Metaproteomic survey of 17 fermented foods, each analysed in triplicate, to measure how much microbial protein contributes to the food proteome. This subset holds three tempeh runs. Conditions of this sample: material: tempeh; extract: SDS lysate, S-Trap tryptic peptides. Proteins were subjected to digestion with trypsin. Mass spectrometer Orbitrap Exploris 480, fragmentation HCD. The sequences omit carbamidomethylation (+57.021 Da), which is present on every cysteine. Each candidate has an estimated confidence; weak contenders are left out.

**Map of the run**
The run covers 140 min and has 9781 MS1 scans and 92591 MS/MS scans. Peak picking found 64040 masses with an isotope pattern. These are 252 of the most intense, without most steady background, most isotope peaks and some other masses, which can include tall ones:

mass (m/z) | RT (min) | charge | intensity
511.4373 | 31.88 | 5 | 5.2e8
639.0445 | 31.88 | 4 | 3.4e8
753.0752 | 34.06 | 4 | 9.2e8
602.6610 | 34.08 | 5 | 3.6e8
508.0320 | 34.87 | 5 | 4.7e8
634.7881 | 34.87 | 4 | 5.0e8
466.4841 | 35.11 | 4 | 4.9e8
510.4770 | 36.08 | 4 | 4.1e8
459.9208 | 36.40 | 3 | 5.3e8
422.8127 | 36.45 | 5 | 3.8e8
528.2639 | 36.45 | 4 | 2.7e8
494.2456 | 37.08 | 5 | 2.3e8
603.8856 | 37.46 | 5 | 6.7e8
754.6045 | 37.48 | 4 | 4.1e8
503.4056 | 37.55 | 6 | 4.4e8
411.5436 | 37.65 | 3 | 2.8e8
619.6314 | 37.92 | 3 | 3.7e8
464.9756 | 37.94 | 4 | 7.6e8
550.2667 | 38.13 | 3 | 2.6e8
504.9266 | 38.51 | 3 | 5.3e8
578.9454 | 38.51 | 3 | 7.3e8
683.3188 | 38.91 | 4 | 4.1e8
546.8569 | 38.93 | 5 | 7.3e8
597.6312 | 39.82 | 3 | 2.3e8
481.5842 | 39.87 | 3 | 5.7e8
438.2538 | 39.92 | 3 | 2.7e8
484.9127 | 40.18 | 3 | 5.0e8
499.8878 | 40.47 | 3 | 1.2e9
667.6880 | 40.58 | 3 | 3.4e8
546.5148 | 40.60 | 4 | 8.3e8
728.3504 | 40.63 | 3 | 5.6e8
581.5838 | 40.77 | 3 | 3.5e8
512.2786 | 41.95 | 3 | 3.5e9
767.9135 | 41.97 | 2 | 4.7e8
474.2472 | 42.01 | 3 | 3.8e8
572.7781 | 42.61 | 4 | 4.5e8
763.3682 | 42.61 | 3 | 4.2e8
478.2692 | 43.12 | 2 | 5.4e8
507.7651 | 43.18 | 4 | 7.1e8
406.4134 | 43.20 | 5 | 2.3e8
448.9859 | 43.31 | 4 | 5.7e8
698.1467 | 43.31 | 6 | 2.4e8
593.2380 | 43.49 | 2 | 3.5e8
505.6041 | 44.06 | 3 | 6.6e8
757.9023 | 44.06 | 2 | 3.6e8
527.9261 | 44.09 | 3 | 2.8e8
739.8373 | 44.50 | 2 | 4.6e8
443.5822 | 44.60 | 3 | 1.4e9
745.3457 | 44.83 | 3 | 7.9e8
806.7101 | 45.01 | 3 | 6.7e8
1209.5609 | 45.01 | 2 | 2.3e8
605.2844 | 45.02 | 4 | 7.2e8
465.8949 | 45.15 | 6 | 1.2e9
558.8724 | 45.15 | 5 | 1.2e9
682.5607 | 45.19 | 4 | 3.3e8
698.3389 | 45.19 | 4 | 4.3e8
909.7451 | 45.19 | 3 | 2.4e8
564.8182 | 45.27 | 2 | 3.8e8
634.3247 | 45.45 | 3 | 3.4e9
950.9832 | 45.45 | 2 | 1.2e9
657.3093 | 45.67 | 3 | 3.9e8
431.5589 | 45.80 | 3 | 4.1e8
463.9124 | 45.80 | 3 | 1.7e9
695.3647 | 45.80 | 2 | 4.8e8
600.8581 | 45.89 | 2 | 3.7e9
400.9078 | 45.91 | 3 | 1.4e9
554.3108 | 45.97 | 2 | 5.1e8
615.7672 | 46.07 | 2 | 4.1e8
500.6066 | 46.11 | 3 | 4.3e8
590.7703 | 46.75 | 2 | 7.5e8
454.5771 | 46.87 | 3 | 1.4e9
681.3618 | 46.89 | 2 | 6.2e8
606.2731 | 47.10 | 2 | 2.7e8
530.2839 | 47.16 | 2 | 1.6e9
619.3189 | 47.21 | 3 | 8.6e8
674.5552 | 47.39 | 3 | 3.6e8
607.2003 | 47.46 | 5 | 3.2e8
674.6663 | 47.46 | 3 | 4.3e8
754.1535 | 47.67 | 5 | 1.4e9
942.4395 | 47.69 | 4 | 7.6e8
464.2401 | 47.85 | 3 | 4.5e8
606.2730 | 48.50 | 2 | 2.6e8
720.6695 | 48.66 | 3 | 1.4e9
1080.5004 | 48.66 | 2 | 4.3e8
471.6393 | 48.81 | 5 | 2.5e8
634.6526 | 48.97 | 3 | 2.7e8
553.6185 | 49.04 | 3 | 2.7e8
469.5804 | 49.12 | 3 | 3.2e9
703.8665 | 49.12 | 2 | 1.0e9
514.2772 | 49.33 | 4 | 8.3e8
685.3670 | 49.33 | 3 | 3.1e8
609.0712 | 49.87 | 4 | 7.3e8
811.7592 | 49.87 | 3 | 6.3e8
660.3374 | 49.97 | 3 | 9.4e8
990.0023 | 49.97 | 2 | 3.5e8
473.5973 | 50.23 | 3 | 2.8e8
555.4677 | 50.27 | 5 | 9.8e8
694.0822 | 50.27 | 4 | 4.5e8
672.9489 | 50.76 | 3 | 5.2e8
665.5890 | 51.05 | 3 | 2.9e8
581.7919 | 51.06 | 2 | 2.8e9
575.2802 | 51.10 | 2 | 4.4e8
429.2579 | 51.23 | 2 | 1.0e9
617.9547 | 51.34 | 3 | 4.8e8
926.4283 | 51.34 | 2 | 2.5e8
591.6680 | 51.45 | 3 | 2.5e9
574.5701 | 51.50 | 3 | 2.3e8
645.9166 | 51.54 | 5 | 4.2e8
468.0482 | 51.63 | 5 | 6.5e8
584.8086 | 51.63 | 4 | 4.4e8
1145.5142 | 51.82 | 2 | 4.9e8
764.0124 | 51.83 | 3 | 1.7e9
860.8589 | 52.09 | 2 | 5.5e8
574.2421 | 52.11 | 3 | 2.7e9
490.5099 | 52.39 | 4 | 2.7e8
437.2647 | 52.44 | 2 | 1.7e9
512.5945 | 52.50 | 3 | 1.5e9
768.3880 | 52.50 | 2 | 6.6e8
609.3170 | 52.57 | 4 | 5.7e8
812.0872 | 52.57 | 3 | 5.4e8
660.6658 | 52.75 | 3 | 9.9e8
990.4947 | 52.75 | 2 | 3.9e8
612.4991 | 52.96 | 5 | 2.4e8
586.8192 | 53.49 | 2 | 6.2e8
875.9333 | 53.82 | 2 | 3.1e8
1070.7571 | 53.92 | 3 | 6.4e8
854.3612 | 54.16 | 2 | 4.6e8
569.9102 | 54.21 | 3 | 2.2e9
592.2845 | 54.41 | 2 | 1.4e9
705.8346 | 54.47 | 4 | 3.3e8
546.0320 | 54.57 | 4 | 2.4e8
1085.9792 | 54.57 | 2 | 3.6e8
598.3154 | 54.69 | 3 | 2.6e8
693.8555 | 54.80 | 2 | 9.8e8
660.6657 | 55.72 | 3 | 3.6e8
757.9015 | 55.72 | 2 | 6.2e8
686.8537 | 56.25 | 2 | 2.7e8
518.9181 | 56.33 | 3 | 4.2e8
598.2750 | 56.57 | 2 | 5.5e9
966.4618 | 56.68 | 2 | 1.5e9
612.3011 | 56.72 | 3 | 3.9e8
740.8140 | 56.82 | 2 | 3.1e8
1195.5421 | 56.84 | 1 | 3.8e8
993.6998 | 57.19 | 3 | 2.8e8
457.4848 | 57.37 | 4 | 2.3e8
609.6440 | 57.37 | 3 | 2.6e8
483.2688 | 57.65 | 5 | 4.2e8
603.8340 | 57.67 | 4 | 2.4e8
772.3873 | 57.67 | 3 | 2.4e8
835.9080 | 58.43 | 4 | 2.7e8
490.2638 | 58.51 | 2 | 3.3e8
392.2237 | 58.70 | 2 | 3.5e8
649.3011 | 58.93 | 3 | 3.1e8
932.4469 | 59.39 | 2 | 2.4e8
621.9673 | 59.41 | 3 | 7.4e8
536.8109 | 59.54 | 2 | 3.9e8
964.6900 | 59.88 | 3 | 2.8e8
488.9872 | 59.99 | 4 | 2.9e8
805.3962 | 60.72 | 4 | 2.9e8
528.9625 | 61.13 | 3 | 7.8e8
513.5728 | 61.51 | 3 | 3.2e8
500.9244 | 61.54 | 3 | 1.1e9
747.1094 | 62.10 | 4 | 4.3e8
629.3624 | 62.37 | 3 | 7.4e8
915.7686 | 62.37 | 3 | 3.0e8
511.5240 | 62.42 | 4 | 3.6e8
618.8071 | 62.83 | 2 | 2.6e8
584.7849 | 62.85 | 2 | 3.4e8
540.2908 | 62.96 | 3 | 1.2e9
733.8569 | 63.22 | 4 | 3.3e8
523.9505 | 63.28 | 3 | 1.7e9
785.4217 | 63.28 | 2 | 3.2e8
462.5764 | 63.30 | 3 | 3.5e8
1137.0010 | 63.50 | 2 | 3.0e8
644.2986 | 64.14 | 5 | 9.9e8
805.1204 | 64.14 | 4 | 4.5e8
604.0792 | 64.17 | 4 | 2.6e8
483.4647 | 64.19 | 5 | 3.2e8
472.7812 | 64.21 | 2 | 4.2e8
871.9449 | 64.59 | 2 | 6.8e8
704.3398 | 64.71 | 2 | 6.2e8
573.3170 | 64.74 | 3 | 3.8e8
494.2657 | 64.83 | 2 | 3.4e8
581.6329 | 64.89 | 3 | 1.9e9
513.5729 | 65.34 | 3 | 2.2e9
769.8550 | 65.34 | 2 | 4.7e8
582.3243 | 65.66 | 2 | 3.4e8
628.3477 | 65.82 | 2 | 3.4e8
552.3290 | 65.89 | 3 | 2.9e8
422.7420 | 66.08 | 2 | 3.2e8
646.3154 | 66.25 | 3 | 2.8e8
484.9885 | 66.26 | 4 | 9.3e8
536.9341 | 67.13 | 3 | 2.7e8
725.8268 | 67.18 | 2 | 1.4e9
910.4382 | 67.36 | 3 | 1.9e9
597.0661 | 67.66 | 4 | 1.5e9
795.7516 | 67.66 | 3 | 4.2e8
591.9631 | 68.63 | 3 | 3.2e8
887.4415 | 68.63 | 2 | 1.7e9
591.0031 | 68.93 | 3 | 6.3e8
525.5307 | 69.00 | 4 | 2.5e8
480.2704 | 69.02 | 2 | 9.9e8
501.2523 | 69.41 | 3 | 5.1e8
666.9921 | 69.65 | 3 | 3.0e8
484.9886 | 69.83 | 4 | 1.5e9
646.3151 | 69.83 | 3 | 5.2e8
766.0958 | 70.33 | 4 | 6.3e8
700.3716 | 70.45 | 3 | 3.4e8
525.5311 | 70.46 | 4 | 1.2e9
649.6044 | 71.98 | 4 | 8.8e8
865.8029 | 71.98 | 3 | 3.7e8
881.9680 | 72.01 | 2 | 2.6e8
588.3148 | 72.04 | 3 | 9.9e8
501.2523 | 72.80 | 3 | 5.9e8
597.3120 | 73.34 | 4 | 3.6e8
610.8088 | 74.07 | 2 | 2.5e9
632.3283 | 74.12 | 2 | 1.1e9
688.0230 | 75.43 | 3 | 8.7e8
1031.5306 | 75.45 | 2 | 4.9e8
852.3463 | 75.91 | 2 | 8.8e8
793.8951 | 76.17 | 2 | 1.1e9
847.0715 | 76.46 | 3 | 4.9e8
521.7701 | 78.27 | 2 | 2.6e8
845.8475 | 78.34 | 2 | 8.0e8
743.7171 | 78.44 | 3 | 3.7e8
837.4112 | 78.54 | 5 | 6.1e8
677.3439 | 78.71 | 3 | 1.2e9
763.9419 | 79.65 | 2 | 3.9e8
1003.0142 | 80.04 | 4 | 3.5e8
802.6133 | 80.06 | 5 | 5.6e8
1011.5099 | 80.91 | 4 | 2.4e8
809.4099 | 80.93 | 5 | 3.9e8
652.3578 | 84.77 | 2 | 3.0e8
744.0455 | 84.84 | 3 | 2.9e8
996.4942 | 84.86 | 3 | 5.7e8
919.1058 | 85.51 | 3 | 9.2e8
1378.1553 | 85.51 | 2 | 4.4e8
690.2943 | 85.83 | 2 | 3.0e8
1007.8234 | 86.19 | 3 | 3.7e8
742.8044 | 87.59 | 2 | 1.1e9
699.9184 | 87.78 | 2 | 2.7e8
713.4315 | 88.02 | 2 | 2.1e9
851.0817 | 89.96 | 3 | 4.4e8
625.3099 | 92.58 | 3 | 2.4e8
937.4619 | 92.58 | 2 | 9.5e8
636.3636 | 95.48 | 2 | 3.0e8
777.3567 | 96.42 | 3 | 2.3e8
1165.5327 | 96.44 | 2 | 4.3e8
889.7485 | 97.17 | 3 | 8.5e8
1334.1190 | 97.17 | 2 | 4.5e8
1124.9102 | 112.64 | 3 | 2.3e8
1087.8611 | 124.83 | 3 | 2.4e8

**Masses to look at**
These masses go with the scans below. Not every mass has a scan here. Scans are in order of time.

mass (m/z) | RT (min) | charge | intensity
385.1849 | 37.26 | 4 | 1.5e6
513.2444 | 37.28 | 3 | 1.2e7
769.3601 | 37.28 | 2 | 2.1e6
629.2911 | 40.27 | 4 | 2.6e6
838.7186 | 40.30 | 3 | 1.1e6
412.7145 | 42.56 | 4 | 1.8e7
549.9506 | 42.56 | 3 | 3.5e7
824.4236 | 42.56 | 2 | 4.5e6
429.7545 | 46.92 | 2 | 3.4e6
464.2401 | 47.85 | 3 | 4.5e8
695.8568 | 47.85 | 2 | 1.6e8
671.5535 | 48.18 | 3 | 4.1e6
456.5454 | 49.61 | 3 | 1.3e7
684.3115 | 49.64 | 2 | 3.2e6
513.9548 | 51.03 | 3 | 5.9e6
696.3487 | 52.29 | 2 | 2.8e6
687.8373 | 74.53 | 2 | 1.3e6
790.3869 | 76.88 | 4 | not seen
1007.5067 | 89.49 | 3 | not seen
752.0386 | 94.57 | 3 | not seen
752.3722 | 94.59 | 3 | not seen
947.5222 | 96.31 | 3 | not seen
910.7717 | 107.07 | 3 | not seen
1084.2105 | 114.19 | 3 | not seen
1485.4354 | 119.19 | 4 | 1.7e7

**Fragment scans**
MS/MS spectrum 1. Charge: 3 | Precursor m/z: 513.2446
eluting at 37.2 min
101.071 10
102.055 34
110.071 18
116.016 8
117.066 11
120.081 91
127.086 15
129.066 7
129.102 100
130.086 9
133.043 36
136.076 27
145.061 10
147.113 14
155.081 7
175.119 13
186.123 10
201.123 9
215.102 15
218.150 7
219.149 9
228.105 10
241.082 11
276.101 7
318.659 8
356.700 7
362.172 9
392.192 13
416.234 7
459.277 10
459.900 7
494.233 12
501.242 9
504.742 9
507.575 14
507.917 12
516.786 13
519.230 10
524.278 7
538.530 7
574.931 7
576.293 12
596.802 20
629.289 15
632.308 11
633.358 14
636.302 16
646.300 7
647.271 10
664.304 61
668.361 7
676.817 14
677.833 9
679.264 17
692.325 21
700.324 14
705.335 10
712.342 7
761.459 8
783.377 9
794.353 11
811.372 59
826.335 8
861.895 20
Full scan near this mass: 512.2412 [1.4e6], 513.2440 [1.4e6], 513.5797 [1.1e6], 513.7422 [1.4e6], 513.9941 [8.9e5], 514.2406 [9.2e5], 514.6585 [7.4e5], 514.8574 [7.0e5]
Fragment ions:
276.101: y2
519.230: y4
679.264: y5
826.335: y6
692.325: y10++
494.233: y11+++
155.081: b2
356.700: b6++
501.242: b8-H2O++
127.086: a2
507.575: prec-NH3+++
120.081: imm(F)
133.043: imm(C(cam))
Putative peptide: GPLRKCFCSRPC 90%

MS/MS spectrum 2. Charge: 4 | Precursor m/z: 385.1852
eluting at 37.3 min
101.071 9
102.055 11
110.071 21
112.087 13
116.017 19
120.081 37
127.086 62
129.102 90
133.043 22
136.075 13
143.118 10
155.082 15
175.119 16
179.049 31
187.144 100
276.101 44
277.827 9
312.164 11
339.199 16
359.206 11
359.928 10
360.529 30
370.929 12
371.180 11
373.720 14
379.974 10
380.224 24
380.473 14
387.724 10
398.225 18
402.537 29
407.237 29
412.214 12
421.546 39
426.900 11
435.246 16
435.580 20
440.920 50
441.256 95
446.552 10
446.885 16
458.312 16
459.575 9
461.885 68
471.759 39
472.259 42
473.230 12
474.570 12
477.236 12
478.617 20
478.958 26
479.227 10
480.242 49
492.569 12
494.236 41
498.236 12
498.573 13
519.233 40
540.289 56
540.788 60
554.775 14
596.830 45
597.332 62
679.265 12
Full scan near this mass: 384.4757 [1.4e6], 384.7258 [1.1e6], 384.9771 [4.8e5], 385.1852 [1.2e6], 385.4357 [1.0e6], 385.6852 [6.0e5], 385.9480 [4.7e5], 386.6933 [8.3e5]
Same neutral mass as scan 1, at another charge and at about the same time. The peaks in common include that scan's b2, y2, y4, y5 and y11+++.
Fragment ions:
179.049: y1
276.101: y2
519.233: y4
679.265: y5
461.885: y10+++
494.236: y11+++
370.929: y11++++
155.082: b2
421.546: b10+++
407.237: b4-NH3
127.086: a2
112.087: imm(R-NH3)
120.081: imm(F)
133.043: imm(C(cam))
371.180: y11++++ iso1
Putative peptide: GPLRKCFCSRPC 99%

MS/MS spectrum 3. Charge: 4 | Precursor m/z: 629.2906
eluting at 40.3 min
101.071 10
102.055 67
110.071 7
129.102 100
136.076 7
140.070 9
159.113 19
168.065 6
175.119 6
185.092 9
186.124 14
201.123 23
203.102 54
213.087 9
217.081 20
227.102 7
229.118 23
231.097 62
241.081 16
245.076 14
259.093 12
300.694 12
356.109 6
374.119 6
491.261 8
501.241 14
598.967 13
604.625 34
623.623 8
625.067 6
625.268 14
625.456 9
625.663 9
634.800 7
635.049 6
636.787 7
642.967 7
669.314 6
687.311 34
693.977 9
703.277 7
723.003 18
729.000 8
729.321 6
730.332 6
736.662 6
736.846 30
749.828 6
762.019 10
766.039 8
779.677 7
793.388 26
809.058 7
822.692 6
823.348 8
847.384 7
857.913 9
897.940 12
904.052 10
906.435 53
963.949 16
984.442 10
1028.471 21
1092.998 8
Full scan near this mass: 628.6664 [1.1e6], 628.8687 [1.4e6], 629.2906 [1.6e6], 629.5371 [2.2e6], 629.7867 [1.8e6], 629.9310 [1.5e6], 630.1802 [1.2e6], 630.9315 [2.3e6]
Fragment ions:
175.119: y1
847.384: y6
984.442: y7
636.787: y9++
687.311: y10++
736.846: y11++
793.388: y12++
857.913: y13++
906.435: y14++
604.625: y14+++
963.949: y15++
642.967: y15+++
1028.471: y16++
1092.998: y17++
729.000: y17+++
762.019: y18+++
231.097: b2
703.277: b6
213.087: b2-H2O
203.102: a2
201.123: VT internal
217.081: ED-CO internal
227.102: PE internal
229.118: EV internal
241.081: EE-H2O internal
245.076: ED internal
259.093: EE internal
356.109: EED-H2O internal
374.119: EED internal
101.071: imm(Q)
102.055: imm(E)
110.071: imm(H)
Putative peptide: TEVEEDPELVTCKHQCQQQR 99%

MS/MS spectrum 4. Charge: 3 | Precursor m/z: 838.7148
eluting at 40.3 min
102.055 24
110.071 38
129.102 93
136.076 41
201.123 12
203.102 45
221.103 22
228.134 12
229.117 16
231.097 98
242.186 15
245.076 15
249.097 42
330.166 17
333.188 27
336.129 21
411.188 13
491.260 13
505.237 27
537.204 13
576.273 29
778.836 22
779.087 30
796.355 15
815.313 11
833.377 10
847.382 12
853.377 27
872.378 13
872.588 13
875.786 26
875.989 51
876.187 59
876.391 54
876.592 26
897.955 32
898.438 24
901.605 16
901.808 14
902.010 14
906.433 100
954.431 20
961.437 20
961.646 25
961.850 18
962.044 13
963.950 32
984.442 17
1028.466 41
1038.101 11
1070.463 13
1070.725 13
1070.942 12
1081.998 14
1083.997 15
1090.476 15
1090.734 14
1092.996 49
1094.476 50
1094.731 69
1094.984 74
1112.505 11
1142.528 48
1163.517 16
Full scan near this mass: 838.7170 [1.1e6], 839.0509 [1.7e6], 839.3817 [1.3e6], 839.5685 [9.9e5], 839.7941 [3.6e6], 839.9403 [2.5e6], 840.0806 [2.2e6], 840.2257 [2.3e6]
Same neutral mass as scan 3, at another charge and at about the same time. The peaks in common include scan 3's b2, y6, y7, y14++, y15++, y16++ and y17++.
Fragment ions:
847.382: y6
984.442: y7
906.433: y14++
963.950: y15++
1028.466: y16++
1092.996: y17++
1142.528: y18++
231.097: b2
330.166: b3
1083.997: y17-H2O++
203.102: a2
102.055: imm(E)
110.071: imm(H)
Putative peptide: TEVEEDPELVTCKHQCQQQR 90%

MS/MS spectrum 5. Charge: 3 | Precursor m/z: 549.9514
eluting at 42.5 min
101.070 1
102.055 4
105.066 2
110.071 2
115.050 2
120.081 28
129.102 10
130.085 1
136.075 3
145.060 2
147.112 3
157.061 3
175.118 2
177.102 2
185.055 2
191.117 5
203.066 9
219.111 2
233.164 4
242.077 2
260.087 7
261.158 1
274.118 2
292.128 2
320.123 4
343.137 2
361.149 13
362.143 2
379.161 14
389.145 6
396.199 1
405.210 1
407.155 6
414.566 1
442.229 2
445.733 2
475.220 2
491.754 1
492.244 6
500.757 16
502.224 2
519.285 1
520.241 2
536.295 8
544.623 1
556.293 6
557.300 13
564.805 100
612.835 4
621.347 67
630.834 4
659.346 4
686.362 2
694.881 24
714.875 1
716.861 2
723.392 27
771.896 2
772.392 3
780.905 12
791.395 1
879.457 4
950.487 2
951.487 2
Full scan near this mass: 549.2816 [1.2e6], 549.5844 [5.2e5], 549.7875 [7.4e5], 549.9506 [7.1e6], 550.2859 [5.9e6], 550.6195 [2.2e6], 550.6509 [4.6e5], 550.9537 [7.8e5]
Fragment ions:
147.112: y1
536.295: y9++
564.805: y10++
621.347: y11++
694.881: y12++
723.392: y13++
780.905: y14++
203.066: b2
260.087: b3
407.155: b4
520.241: b5
129.102: y1-H2O
130.085: y1-NH3
556.293: y10-NH3++
612.835: y11-NH3++
686.362: y12-NH3++
714.875: y13-NH3++
771.896: y14-H2O++
772.392: y14-NH3++
185.055: b2-H2O
242.077: b3-H2O
389.145: b4-H2O
502.224: b5-H2O
379.161: a4
492.244: a5
115.050: GG internal
233.164: FI-CO internal
261.158: FI internal
320.123: DGF internal
101.070: imm(Q)
120.081: imm(F)
Putative peptide: SDGFIGGQCRGPLRK 99%

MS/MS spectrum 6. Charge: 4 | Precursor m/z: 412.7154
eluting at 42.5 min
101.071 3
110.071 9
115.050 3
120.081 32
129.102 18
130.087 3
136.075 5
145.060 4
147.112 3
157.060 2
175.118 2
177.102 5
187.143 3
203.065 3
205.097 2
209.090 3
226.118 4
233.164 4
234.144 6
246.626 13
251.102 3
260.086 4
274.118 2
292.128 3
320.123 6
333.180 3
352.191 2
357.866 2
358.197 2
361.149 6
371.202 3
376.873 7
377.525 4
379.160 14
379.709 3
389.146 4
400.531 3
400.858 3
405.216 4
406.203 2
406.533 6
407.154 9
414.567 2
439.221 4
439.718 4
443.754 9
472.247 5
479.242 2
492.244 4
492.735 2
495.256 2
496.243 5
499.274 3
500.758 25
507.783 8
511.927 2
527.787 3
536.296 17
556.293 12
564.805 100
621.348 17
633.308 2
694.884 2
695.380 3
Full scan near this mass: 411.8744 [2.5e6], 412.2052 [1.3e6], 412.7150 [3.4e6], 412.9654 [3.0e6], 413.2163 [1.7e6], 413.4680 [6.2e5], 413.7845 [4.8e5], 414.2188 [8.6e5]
The same neutral mass as scan 5, at another charge and at about the same time. The peaks in common include that scan's b2, b3, b4, y1, y9++, y10++, y11++ and y12++.
Fragment ions:
147.112: y1
443.754: y7++
507.783: y8++
536.296: y9++
357.866: y9+++
564.805: y10++
376.873: y10+++
621.348: y11++
414.567: y11+++
694.884: y12++
203.065: b2
260.086: b3
407.154: b4
129.102: y1-H2O
130.087: y1-NH3
499.274: y8-NH3++
527.787: y9-NH3++
556.293: y10-NH3++
389.146: b4-H2O
379.160: a4
115.050: GG internal
177.102: GF-CO internal
205.097: GF internal
320.123: DGF internal
101.071: imm(Q)
120.081: imm(F)
358.197: y9+++ iso1
695.380: y12++ iso1
Putative peptide: SDGFIGGQCRGPLRK 99%

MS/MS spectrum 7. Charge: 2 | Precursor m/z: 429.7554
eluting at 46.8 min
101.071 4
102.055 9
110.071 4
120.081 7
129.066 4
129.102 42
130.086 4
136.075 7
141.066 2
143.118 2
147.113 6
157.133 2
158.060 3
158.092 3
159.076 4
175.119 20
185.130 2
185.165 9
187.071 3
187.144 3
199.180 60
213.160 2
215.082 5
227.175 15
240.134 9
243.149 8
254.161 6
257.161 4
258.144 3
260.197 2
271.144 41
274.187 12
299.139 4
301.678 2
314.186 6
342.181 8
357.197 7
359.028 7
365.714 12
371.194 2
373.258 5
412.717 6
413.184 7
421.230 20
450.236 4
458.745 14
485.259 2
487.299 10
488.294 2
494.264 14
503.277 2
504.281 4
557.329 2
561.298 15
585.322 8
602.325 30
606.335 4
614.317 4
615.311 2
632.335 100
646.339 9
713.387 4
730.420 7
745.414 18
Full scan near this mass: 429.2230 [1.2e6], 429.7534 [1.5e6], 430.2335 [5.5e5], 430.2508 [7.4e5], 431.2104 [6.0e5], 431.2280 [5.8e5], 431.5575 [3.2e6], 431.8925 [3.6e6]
Fragment ions:
175.119: y1
504.281: y4
561.298: y5
632.335: y6
745.414: y7
227.175: b2
158.092: y1-NH3
615.311: y6-NH3
199.180: a2
240.134: GSL-H2O internal
258.144: GSL internal
102.055: imm(E)
Putative peptide: LIAGSLER 99%

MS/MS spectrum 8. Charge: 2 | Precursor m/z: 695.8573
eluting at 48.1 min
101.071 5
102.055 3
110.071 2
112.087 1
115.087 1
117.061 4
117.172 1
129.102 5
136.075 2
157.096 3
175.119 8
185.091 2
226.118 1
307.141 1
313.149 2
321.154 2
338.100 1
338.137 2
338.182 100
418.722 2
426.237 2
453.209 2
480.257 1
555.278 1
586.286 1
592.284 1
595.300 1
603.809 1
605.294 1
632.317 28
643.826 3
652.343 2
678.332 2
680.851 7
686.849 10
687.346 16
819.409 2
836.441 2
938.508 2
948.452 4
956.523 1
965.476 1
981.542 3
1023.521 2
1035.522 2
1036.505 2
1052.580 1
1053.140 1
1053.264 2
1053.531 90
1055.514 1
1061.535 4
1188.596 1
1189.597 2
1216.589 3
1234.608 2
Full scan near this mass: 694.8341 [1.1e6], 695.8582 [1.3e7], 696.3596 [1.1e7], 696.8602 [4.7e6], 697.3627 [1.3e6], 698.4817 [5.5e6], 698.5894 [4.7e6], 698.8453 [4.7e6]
Fragment ions:
175.119: y1
338.182: y2
453.209: y3
836.441: y6
418.722: y6++
965.476: y7
603.809: y9++
652.343: y10++
185.091: b2
313.149: b3
426.237: b4
555.278: b5
938.508: b8
1053.531: b9
1216.589: b10
321.154: y2-NH3
592.284: y4-NH3
819.409: y6-NH3
948.452: y7-NH3
1061.535: y8-NH3
1188.596: y9-H2O
1189.597: y9-NH3
595.300: y9-NH3++
643.826: y10-NH3++
1035.522: b9-H2O
1036.505: b9-NH3
157.096: a2
686.849: prec-H2O++
687.346: prec-NH3++
226.118: PQ internal
101.071: imm(Q)
102.055: imm(E)
112.087: imm(R-NH3)
136.075: imm(Y)
Putative peptide: SPQLENLRDYR 99%

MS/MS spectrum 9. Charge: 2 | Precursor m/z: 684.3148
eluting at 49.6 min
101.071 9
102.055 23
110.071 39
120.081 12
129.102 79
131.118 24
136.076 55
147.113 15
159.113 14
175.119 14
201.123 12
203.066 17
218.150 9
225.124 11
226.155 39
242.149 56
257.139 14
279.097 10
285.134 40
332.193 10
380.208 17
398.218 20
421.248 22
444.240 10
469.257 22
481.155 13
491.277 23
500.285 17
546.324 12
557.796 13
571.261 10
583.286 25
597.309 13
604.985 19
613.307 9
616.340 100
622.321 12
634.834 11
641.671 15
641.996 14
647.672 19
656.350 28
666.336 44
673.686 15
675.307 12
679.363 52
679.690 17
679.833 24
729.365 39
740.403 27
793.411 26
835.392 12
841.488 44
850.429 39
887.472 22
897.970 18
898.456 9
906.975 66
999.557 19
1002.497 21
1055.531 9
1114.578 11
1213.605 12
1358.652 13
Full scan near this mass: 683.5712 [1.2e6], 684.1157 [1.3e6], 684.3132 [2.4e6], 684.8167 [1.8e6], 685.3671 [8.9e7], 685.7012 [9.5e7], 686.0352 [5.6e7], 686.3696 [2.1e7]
Fragment ions:
147.113: y1
218.150: y2
332.193: y3
546.324: y5
740.403: y7
887.472: y8
444.240: y8++
1002.497: y9
583.286: y10++
203.066: b2
481.155: b4
129.102: y1-H2O
201.123: y2-NH3
675.307: prec-H2O++
110.071: imm(H)
120.081: imm(F)
136.076: imm(Y)
Putative peptide: SDYDFGHTLNAK 99%

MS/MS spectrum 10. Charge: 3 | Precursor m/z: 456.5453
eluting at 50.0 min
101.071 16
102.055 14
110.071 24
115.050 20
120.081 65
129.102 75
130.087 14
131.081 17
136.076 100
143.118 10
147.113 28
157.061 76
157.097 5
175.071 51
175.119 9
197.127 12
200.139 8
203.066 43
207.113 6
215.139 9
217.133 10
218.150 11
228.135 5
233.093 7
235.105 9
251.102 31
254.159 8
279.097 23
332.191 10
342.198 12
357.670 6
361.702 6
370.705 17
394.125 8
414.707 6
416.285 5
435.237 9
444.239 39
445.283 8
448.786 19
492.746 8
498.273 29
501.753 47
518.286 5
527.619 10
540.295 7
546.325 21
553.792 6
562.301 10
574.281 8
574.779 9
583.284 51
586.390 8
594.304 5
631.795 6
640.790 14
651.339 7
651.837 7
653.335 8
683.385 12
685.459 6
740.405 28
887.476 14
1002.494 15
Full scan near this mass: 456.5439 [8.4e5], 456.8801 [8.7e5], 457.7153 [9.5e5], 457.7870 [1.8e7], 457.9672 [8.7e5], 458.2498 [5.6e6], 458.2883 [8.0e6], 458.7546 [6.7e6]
The same neutral mass as scan 9, at another charge and at about the same time. The peaks in common include scan 9's y2, y3, y5, y7, y8, y8++, y9 and y10++.
Fragment ions:
147.113: y1
218.150: y2
332.191: y3
445.283: y4
546.325: y5
683.385: y6
342.198: y6++
740.405: y7
370.705: y7++
887.476: y8
444.239: y8++
1002.494: y9
501.753: y9++
583.284: y10++
640.790: y11++
203.066: b2
129.102: y1-H2O
130.087: y1-NH3
200.139: y2-H2O
361.702: y7-H2O++
435.237: y8-H2O++
492.746: y9-H2O++
574.281: y10-H2O++
574.779: y10-NH3++
631.795: y11-H2O++
175.071: a2
197.127: TL-H2O internal
215.139: TL internal
228.135: LN internal
251.102: DY-CO internal
279.097: DY internal
394.125: DYD internal
110.071: imm(H)
120.081: imm(F)
136.076: imm(Y)
Putative peptide: SDYDFGHTLNAK 99%

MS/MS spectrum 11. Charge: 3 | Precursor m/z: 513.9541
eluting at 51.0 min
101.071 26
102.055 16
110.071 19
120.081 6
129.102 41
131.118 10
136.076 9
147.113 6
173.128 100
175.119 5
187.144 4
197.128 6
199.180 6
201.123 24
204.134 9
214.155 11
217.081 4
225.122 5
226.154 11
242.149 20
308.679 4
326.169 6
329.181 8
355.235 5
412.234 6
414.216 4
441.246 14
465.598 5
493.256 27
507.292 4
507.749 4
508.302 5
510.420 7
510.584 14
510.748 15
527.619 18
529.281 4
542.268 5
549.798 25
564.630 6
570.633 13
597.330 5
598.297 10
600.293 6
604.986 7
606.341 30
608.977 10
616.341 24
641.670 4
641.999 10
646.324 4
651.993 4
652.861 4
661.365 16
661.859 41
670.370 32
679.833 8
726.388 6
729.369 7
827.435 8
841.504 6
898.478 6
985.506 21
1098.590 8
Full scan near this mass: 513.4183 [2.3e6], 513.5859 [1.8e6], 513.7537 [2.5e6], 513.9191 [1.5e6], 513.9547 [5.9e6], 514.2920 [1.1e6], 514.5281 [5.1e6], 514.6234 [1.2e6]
Fragment ions:
147.113: y1
204.134: y2
412.234: y4
598.297: y6
726.388: y7
827.435: y8
898.478: y9
985.506: y10
493.256: y10++
1098.590: y11
549.798: y11++
606.341: y12++
670.370: y13++
201.123: b2
329.181: b3
129.102: y1-H2O
597.330: y12-H2O++
661.365: y13-H2O++
661.859: y13-NH3++
173.128: a2
214.155: LQ-CO internal
242.149: LQ internal
355.235: LQL internal
101.071: imm(Q)
110.071: imm(H)
Putative peptide: SLQLISATKADAHGK 99%

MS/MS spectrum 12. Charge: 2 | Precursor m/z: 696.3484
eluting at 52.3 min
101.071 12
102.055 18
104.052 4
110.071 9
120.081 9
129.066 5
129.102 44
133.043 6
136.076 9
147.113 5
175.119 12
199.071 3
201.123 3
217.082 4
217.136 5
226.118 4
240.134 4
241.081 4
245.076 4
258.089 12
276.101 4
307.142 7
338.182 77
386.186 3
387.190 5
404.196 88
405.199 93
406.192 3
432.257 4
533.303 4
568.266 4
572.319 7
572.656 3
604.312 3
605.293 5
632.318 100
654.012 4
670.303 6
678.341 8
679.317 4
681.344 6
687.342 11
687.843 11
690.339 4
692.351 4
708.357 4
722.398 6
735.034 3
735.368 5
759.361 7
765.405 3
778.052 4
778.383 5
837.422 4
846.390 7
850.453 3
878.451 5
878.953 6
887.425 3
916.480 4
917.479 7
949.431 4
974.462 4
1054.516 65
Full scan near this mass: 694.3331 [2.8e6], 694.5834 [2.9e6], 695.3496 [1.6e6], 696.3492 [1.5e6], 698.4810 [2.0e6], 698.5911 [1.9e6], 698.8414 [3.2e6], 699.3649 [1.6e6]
Against scan 8, this peptide measures about 0.98 Da heavier. Recurring here: scan 8's y1 and y2. Shifted by that mass, divided by the ion's charge: that scan's b9 to 1054.516, y6 to 837.422, y9++ to 604.312.
Fragment ions:
175.119: y1
338.182: y2
722.398: y5
837.422: y6
604.312: y9++
670.303: b6
1054.516: b9
949.431: y7-NH3
687.342: prec-H2O++
101.071: imm(Q)
102.055: imm(E)
136.076: imm(Y)
687.843: prec-H2O++ iso1
Putative peptide: SPQLEN[+0.9840]LRDYR 85%

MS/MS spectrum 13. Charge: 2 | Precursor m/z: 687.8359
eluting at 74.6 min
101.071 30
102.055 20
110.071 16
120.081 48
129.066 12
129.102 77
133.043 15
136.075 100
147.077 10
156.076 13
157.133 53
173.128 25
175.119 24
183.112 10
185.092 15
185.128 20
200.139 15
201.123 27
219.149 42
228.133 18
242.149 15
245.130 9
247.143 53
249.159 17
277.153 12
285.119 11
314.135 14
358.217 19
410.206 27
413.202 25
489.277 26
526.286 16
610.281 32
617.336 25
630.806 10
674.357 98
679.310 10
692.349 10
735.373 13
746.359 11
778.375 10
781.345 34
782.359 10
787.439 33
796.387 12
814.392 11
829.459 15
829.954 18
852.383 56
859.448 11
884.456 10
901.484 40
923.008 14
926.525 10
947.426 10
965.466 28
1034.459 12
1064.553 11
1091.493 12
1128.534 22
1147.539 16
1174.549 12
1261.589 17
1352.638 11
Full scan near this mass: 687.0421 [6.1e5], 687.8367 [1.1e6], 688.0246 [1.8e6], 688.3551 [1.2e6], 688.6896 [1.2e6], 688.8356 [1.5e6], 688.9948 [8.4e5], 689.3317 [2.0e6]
Fragment ions:
156.076: y1
285.119: y2
610.281: y5
781.345: y7
852.383: y8
965.466: y9
1128.534: y10
247.143: b2
410.206: b3
219.149: a2
242.149: LAG internal
102.055: imm(E)
110.071: imm(H)
120.081: imm(F)
136.075: imm(Y)
Putative peptide: VFYLAGNPDIEH 99%

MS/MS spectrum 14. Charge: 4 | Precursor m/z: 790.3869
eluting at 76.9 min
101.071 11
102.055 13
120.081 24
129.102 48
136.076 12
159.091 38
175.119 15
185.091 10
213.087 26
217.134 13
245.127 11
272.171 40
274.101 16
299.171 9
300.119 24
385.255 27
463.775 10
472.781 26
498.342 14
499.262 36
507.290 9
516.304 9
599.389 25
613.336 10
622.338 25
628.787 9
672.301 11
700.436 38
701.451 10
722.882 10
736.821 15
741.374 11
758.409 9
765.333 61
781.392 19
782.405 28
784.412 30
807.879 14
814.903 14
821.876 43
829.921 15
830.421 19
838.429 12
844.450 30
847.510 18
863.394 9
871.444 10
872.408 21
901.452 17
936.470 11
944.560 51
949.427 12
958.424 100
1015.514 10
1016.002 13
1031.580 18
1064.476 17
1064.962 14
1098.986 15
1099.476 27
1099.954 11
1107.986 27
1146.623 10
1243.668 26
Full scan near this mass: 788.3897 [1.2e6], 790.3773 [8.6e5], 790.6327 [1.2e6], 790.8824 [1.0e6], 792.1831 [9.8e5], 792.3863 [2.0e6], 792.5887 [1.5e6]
Fragment ions:
175.119: y1
272.171: y2
385.255: y3
498.342: y4
599.389: y5
700.436: y6
847.510: y7
944.560: y8
472.781: y8++
1031.580: y9
516.304: y9++
1146.623: y10
1243.668: y11
622.338: y11++
628.787: b11++
672.301: b12++
736.821: b13++
765.333: b14++
821.876: b15++
872.408: b16++
958.424: b18++
1064.476: b20++
1107.986: b21++
463.775: y8-H2O++
507.290: y9-H2O++
613.336: y11-H2O++
863.394: b16-H2O++
949.427: b18-H2O++
1098.986: b21-H2O++
1099.476: b21-NH3++
185.091: SP internal
213.087: DP internal
217.134: PF-CO internal
245.127: PF internal
274.101: DAS internal
300.119: PDS internal
102.055: imm(E)
120.081: imm(F)
Putative peptide: RGFGHKEEEDASEGITGDPDSPFTTIIPR 90%

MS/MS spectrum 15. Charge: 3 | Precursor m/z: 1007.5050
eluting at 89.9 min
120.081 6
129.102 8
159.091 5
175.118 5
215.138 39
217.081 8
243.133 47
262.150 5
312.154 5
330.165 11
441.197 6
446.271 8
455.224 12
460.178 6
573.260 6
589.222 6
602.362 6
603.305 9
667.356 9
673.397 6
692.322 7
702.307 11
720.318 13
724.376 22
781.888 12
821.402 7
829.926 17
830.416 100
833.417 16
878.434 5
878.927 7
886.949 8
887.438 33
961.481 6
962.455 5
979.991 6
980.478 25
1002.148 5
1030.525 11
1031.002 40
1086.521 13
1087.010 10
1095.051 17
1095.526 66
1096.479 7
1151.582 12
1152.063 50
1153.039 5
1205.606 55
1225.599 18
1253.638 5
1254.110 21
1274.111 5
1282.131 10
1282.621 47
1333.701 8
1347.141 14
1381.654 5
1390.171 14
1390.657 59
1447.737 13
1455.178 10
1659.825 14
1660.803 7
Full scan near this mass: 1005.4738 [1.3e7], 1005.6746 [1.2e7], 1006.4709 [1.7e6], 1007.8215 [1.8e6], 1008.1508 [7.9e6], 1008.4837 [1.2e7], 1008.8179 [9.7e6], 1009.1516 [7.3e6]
Fragment ions: no assignments
Putative peptide: unidentified

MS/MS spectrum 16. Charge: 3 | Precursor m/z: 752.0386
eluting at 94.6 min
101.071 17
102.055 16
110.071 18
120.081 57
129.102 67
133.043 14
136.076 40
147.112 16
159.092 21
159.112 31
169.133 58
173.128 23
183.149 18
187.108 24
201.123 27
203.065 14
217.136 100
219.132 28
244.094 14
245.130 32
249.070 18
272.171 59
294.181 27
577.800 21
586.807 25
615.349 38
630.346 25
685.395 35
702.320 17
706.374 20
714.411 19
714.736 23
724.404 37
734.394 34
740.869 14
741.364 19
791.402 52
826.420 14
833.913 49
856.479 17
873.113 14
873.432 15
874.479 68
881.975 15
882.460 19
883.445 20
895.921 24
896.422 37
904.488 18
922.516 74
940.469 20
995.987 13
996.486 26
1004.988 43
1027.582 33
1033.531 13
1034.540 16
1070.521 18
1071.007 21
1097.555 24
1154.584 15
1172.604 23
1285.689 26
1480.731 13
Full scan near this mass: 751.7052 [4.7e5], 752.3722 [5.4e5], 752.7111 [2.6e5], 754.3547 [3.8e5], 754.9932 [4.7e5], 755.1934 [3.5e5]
Fragment ions:
147.112: y1
294.181: y2
791.402: y6
904.488: y7
1033.531: y8
1480.731: y11
740.869: y11++
833.913: y13++
883.445: y14++
940.469: y15++
1004.988: y16++
1070.521: y17++
245.130: b2
129.102: y1-H2O
995.987: y16-H2O++
996.486: y16-NH3++
217.136: a2
102.055: imm(E)
120.081: imm(F)
159.092: imm(W)
741.364: y11++ iso1
1034.540: y8 iso1
Putative peptide: IMENVSVFNWELPERDFK as its M+1 isotope 99%

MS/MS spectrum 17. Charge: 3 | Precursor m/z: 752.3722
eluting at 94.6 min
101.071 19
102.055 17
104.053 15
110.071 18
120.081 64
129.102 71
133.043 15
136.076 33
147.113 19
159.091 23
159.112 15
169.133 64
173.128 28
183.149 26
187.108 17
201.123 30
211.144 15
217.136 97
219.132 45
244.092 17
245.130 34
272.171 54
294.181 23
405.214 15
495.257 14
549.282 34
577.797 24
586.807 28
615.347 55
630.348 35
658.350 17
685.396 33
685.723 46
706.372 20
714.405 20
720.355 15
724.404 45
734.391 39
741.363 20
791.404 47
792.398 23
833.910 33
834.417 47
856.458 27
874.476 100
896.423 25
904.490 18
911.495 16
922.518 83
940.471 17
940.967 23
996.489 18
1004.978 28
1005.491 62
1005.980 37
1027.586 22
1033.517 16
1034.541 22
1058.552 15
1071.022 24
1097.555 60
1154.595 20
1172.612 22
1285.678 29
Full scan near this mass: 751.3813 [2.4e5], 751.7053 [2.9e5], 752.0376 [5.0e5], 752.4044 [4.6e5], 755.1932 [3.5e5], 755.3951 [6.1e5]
Fragment ions:
147.113: y1
294.181: y2
791.404: y6
904.490: y7
1033.517: y8
833.910: y13++
940.471: y15++
1004.978: y16++
245.130: b2
129.102: y1-H2O
996.489: y16-NH3++
217.136: a2
102.055: imm(E)
104.053: imm(M)
120.081: imm(F)
159.091: imm(W)
834.417: y13++ iso1
940.967: y15++ iso1
Putative peptide: IMENVSVFNWELPERDFK as its M+2 isotope 60% / IMENVSVFN[+0.9840]WELPERDFK as its M+1 isotope 20% / IMEN[+0.9840]VSVFNWELPERDFK as its M+1 isotope 5%
A deamidated peptide is hard to tell from a heavier isotope of the unmodified one.

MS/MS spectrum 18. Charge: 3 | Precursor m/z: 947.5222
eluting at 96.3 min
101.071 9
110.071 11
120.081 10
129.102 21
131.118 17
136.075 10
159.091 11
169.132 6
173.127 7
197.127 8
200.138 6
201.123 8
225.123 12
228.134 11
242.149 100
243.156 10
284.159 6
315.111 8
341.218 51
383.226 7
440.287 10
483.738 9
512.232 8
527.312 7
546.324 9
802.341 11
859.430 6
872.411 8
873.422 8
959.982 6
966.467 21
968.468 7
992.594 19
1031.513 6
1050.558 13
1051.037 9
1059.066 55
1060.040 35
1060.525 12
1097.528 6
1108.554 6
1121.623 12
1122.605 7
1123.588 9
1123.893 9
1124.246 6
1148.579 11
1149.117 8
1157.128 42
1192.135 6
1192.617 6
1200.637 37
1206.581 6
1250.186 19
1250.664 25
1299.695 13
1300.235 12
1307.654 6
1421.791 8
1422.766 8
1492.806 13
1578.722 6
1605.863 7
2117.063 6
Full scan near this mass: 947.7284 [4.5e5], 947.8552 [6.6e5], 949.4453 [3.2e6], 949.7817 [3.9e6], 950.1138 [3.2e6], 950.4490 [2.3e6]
Fragment ions:
546.324: y5
992.594: y9
1121.623: y10
1421.791: y13
1492.806: y14
1059.066: y20++
1157.128: y22++
1200.637: y23++
1250.186: y24++
1299.695: y25++
242.149: b2
341.218: b3
440.287: b4
527.312: b5
129.102: y1-H2O
200.138: y2-H2O
201.123: y2-NH3
1050.558: y20-NH3++
1192.135: y23-NH3++
225.123: b2-NH3
169.132: PV-CO internal
197.127: PV internal
228.134: QV internal
284.159: VSP internal
383.226: VVSP internal
512.232: PADID internal
101.071: imm(Q)
110.071: imm(H)
Putative peptide: LQVVSPVPADIDIANSVEPVHISQIAK as its M+1 isotope 90%

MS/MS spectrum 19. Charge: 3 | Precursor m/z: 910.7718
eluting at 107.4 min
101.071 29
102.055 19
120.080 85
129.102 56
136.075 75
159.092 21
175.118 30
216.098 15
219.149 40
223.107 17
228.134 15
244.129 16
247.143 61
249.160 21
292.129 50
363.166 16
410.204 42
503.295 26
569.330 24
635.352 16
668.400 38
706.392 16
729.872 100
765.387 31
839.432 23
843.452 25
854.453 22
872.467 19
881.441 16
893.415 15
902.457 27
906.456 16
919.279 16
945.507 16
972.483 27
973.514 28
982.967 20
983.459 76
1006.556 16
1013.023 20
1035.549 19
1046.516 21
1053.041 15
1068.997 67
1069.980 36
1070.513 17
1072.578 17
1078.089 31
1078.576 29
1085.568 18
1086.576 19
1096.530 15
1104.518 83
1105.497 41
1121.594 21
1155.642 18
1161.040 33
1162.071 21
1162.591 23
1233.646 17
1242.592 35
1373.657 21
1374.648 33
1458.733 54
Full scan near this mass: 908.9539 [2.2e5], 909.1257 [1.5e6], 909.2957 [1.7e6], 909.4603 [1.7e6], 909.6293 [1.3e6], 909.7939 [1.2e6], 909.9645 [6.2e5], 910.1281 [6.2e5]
Fragment ions: no assignments
Putative peptide: unknown

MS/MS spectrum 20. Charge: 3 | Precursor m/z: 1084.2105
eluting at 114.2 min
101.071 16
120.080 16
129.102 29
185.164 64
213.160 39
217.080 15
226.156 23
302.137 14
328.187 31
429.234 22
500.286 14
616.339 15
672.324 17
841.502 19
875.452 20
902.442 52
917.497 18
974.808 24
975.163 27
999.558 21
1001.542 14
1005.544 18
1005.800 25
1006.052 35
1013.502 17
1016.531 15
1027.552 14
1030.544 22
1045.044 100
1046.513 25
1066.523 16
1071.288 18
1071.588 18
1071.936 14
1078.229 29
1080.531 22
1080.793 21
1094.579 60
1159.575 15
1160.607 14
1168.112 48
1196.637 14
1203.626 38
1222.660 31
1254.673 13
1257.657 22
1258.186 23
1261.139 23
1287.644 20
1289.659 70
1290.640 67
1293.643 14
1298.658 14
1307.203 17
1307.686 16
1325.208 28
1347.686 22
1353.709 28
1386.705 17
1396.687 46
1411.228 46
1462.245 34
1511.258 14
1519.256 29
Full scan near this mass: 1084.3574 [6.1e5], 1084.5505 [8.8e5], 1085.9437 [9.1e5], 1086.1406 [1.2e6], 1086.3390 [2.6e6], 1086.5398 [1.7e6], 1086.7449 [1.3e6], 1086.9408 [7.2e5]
Fragment ions:
902.442: y7
1030.544: y8
1159.575: y9
1287.644: y10
1386.705: y11
1016.531: y17++
1045.044: y18++
1094.579: y19++
1168.112: y20++
1203.626: y21++
1261.139: y22++
1289.659: y23++
1519.256: y28++
213.160: b2
328.187: b3
672.324: b7
1013.502: y8-NH3
185.164: a2
226.156: KP internal
101.071: imm(Q)
120.080: imm(F)
Putative peptide: LVDAN[+0.9840]GTGDAFVGGFLSQLVQEKPIEECVR as its M+1 isotope 85%

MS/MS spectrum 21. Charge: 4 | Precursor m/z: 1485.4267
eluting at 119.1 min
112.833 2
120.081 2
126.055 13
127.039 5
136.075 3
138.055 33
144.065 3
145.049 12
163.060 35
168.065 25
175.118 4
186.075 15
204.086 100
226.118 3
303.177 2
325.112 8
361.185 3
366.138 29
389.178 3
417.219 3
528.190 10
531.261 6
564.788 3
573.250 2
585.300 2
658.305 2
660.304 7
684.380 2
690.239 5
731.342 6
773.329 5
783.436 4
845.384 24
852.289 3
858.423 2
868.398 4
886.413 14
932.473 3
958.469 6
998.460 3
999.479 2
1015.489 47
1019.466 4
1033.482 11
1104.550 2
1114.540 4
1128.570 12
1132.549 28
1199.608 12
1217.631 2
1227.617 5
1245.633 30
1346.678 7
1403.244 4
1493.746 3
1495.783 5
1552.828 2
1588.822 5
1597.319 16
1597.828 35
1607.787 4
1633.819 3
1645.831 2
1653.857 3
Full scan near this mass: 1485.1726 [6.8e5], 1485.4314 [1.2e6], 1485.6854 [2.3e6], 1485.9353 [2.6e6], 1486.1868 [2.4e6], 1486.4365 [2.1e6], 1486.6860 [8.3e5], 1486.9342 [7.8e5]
Fragment ions: no assignments
Putative peptide: unassigned

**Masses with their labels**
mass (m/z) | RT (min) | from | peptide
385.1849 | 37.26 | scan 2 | GPLRKCFCSRPC
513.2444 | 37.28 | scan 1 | GPLRKCFCSRPC
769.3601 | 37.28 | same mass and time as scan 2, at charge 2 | GPLRKCFCSRPC
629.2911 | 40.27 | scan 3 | TEVEEDPELVTCKHQCQQQR
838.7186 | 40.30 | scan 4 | TEVEEDPELVTCKHQCQQQR
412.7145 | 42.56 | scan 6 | SDGFIGGQCRGPLRK
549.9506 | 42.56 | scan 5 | SDGFIGGQCRGPLRK
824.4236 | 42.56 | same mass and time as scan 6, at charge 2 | SDGFIGGQCRGPLRK
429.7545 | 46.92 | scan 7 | LIAGSLER
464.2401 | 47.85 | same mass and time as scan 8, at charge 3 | SPQLENLRDYR
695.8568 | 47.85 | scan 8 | SPQLENLRDYR
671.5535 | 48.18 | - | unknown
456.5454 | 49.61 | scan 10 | SDYDFGHTLNAK
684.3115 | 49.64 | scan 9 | SDYDFGHTLNAK
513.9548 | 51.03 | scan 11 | SLQLISATKADAHGK
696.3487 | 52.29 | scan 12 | SPQLEN[+0.9840]LRDYR
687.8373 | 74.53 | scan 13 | VFYLAGNPDIEH
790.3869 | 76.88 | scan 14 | RGFGHKEEEDASEGITGDPDSPFTTIIPR
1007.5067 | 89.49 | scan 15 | unknown
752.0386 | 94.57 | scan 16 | IMENVSVFNWELPERDFK as its M+1 isotope
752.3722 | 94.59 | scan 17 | IMENVSVFNWELPERDFK as its M+2 isotope (uncertain)
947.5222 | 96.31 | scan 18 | LQVVSPVPADIDIANSVEPVHISQIAK as its M+1 isotope
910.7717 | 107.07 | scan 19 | unknown
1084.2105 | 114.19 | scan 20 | LVDAN[+0.9840]GTGDAFVGGFLSQLVQEKPIEECVR as its M+1 isotope
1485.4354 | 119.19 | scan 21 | unknown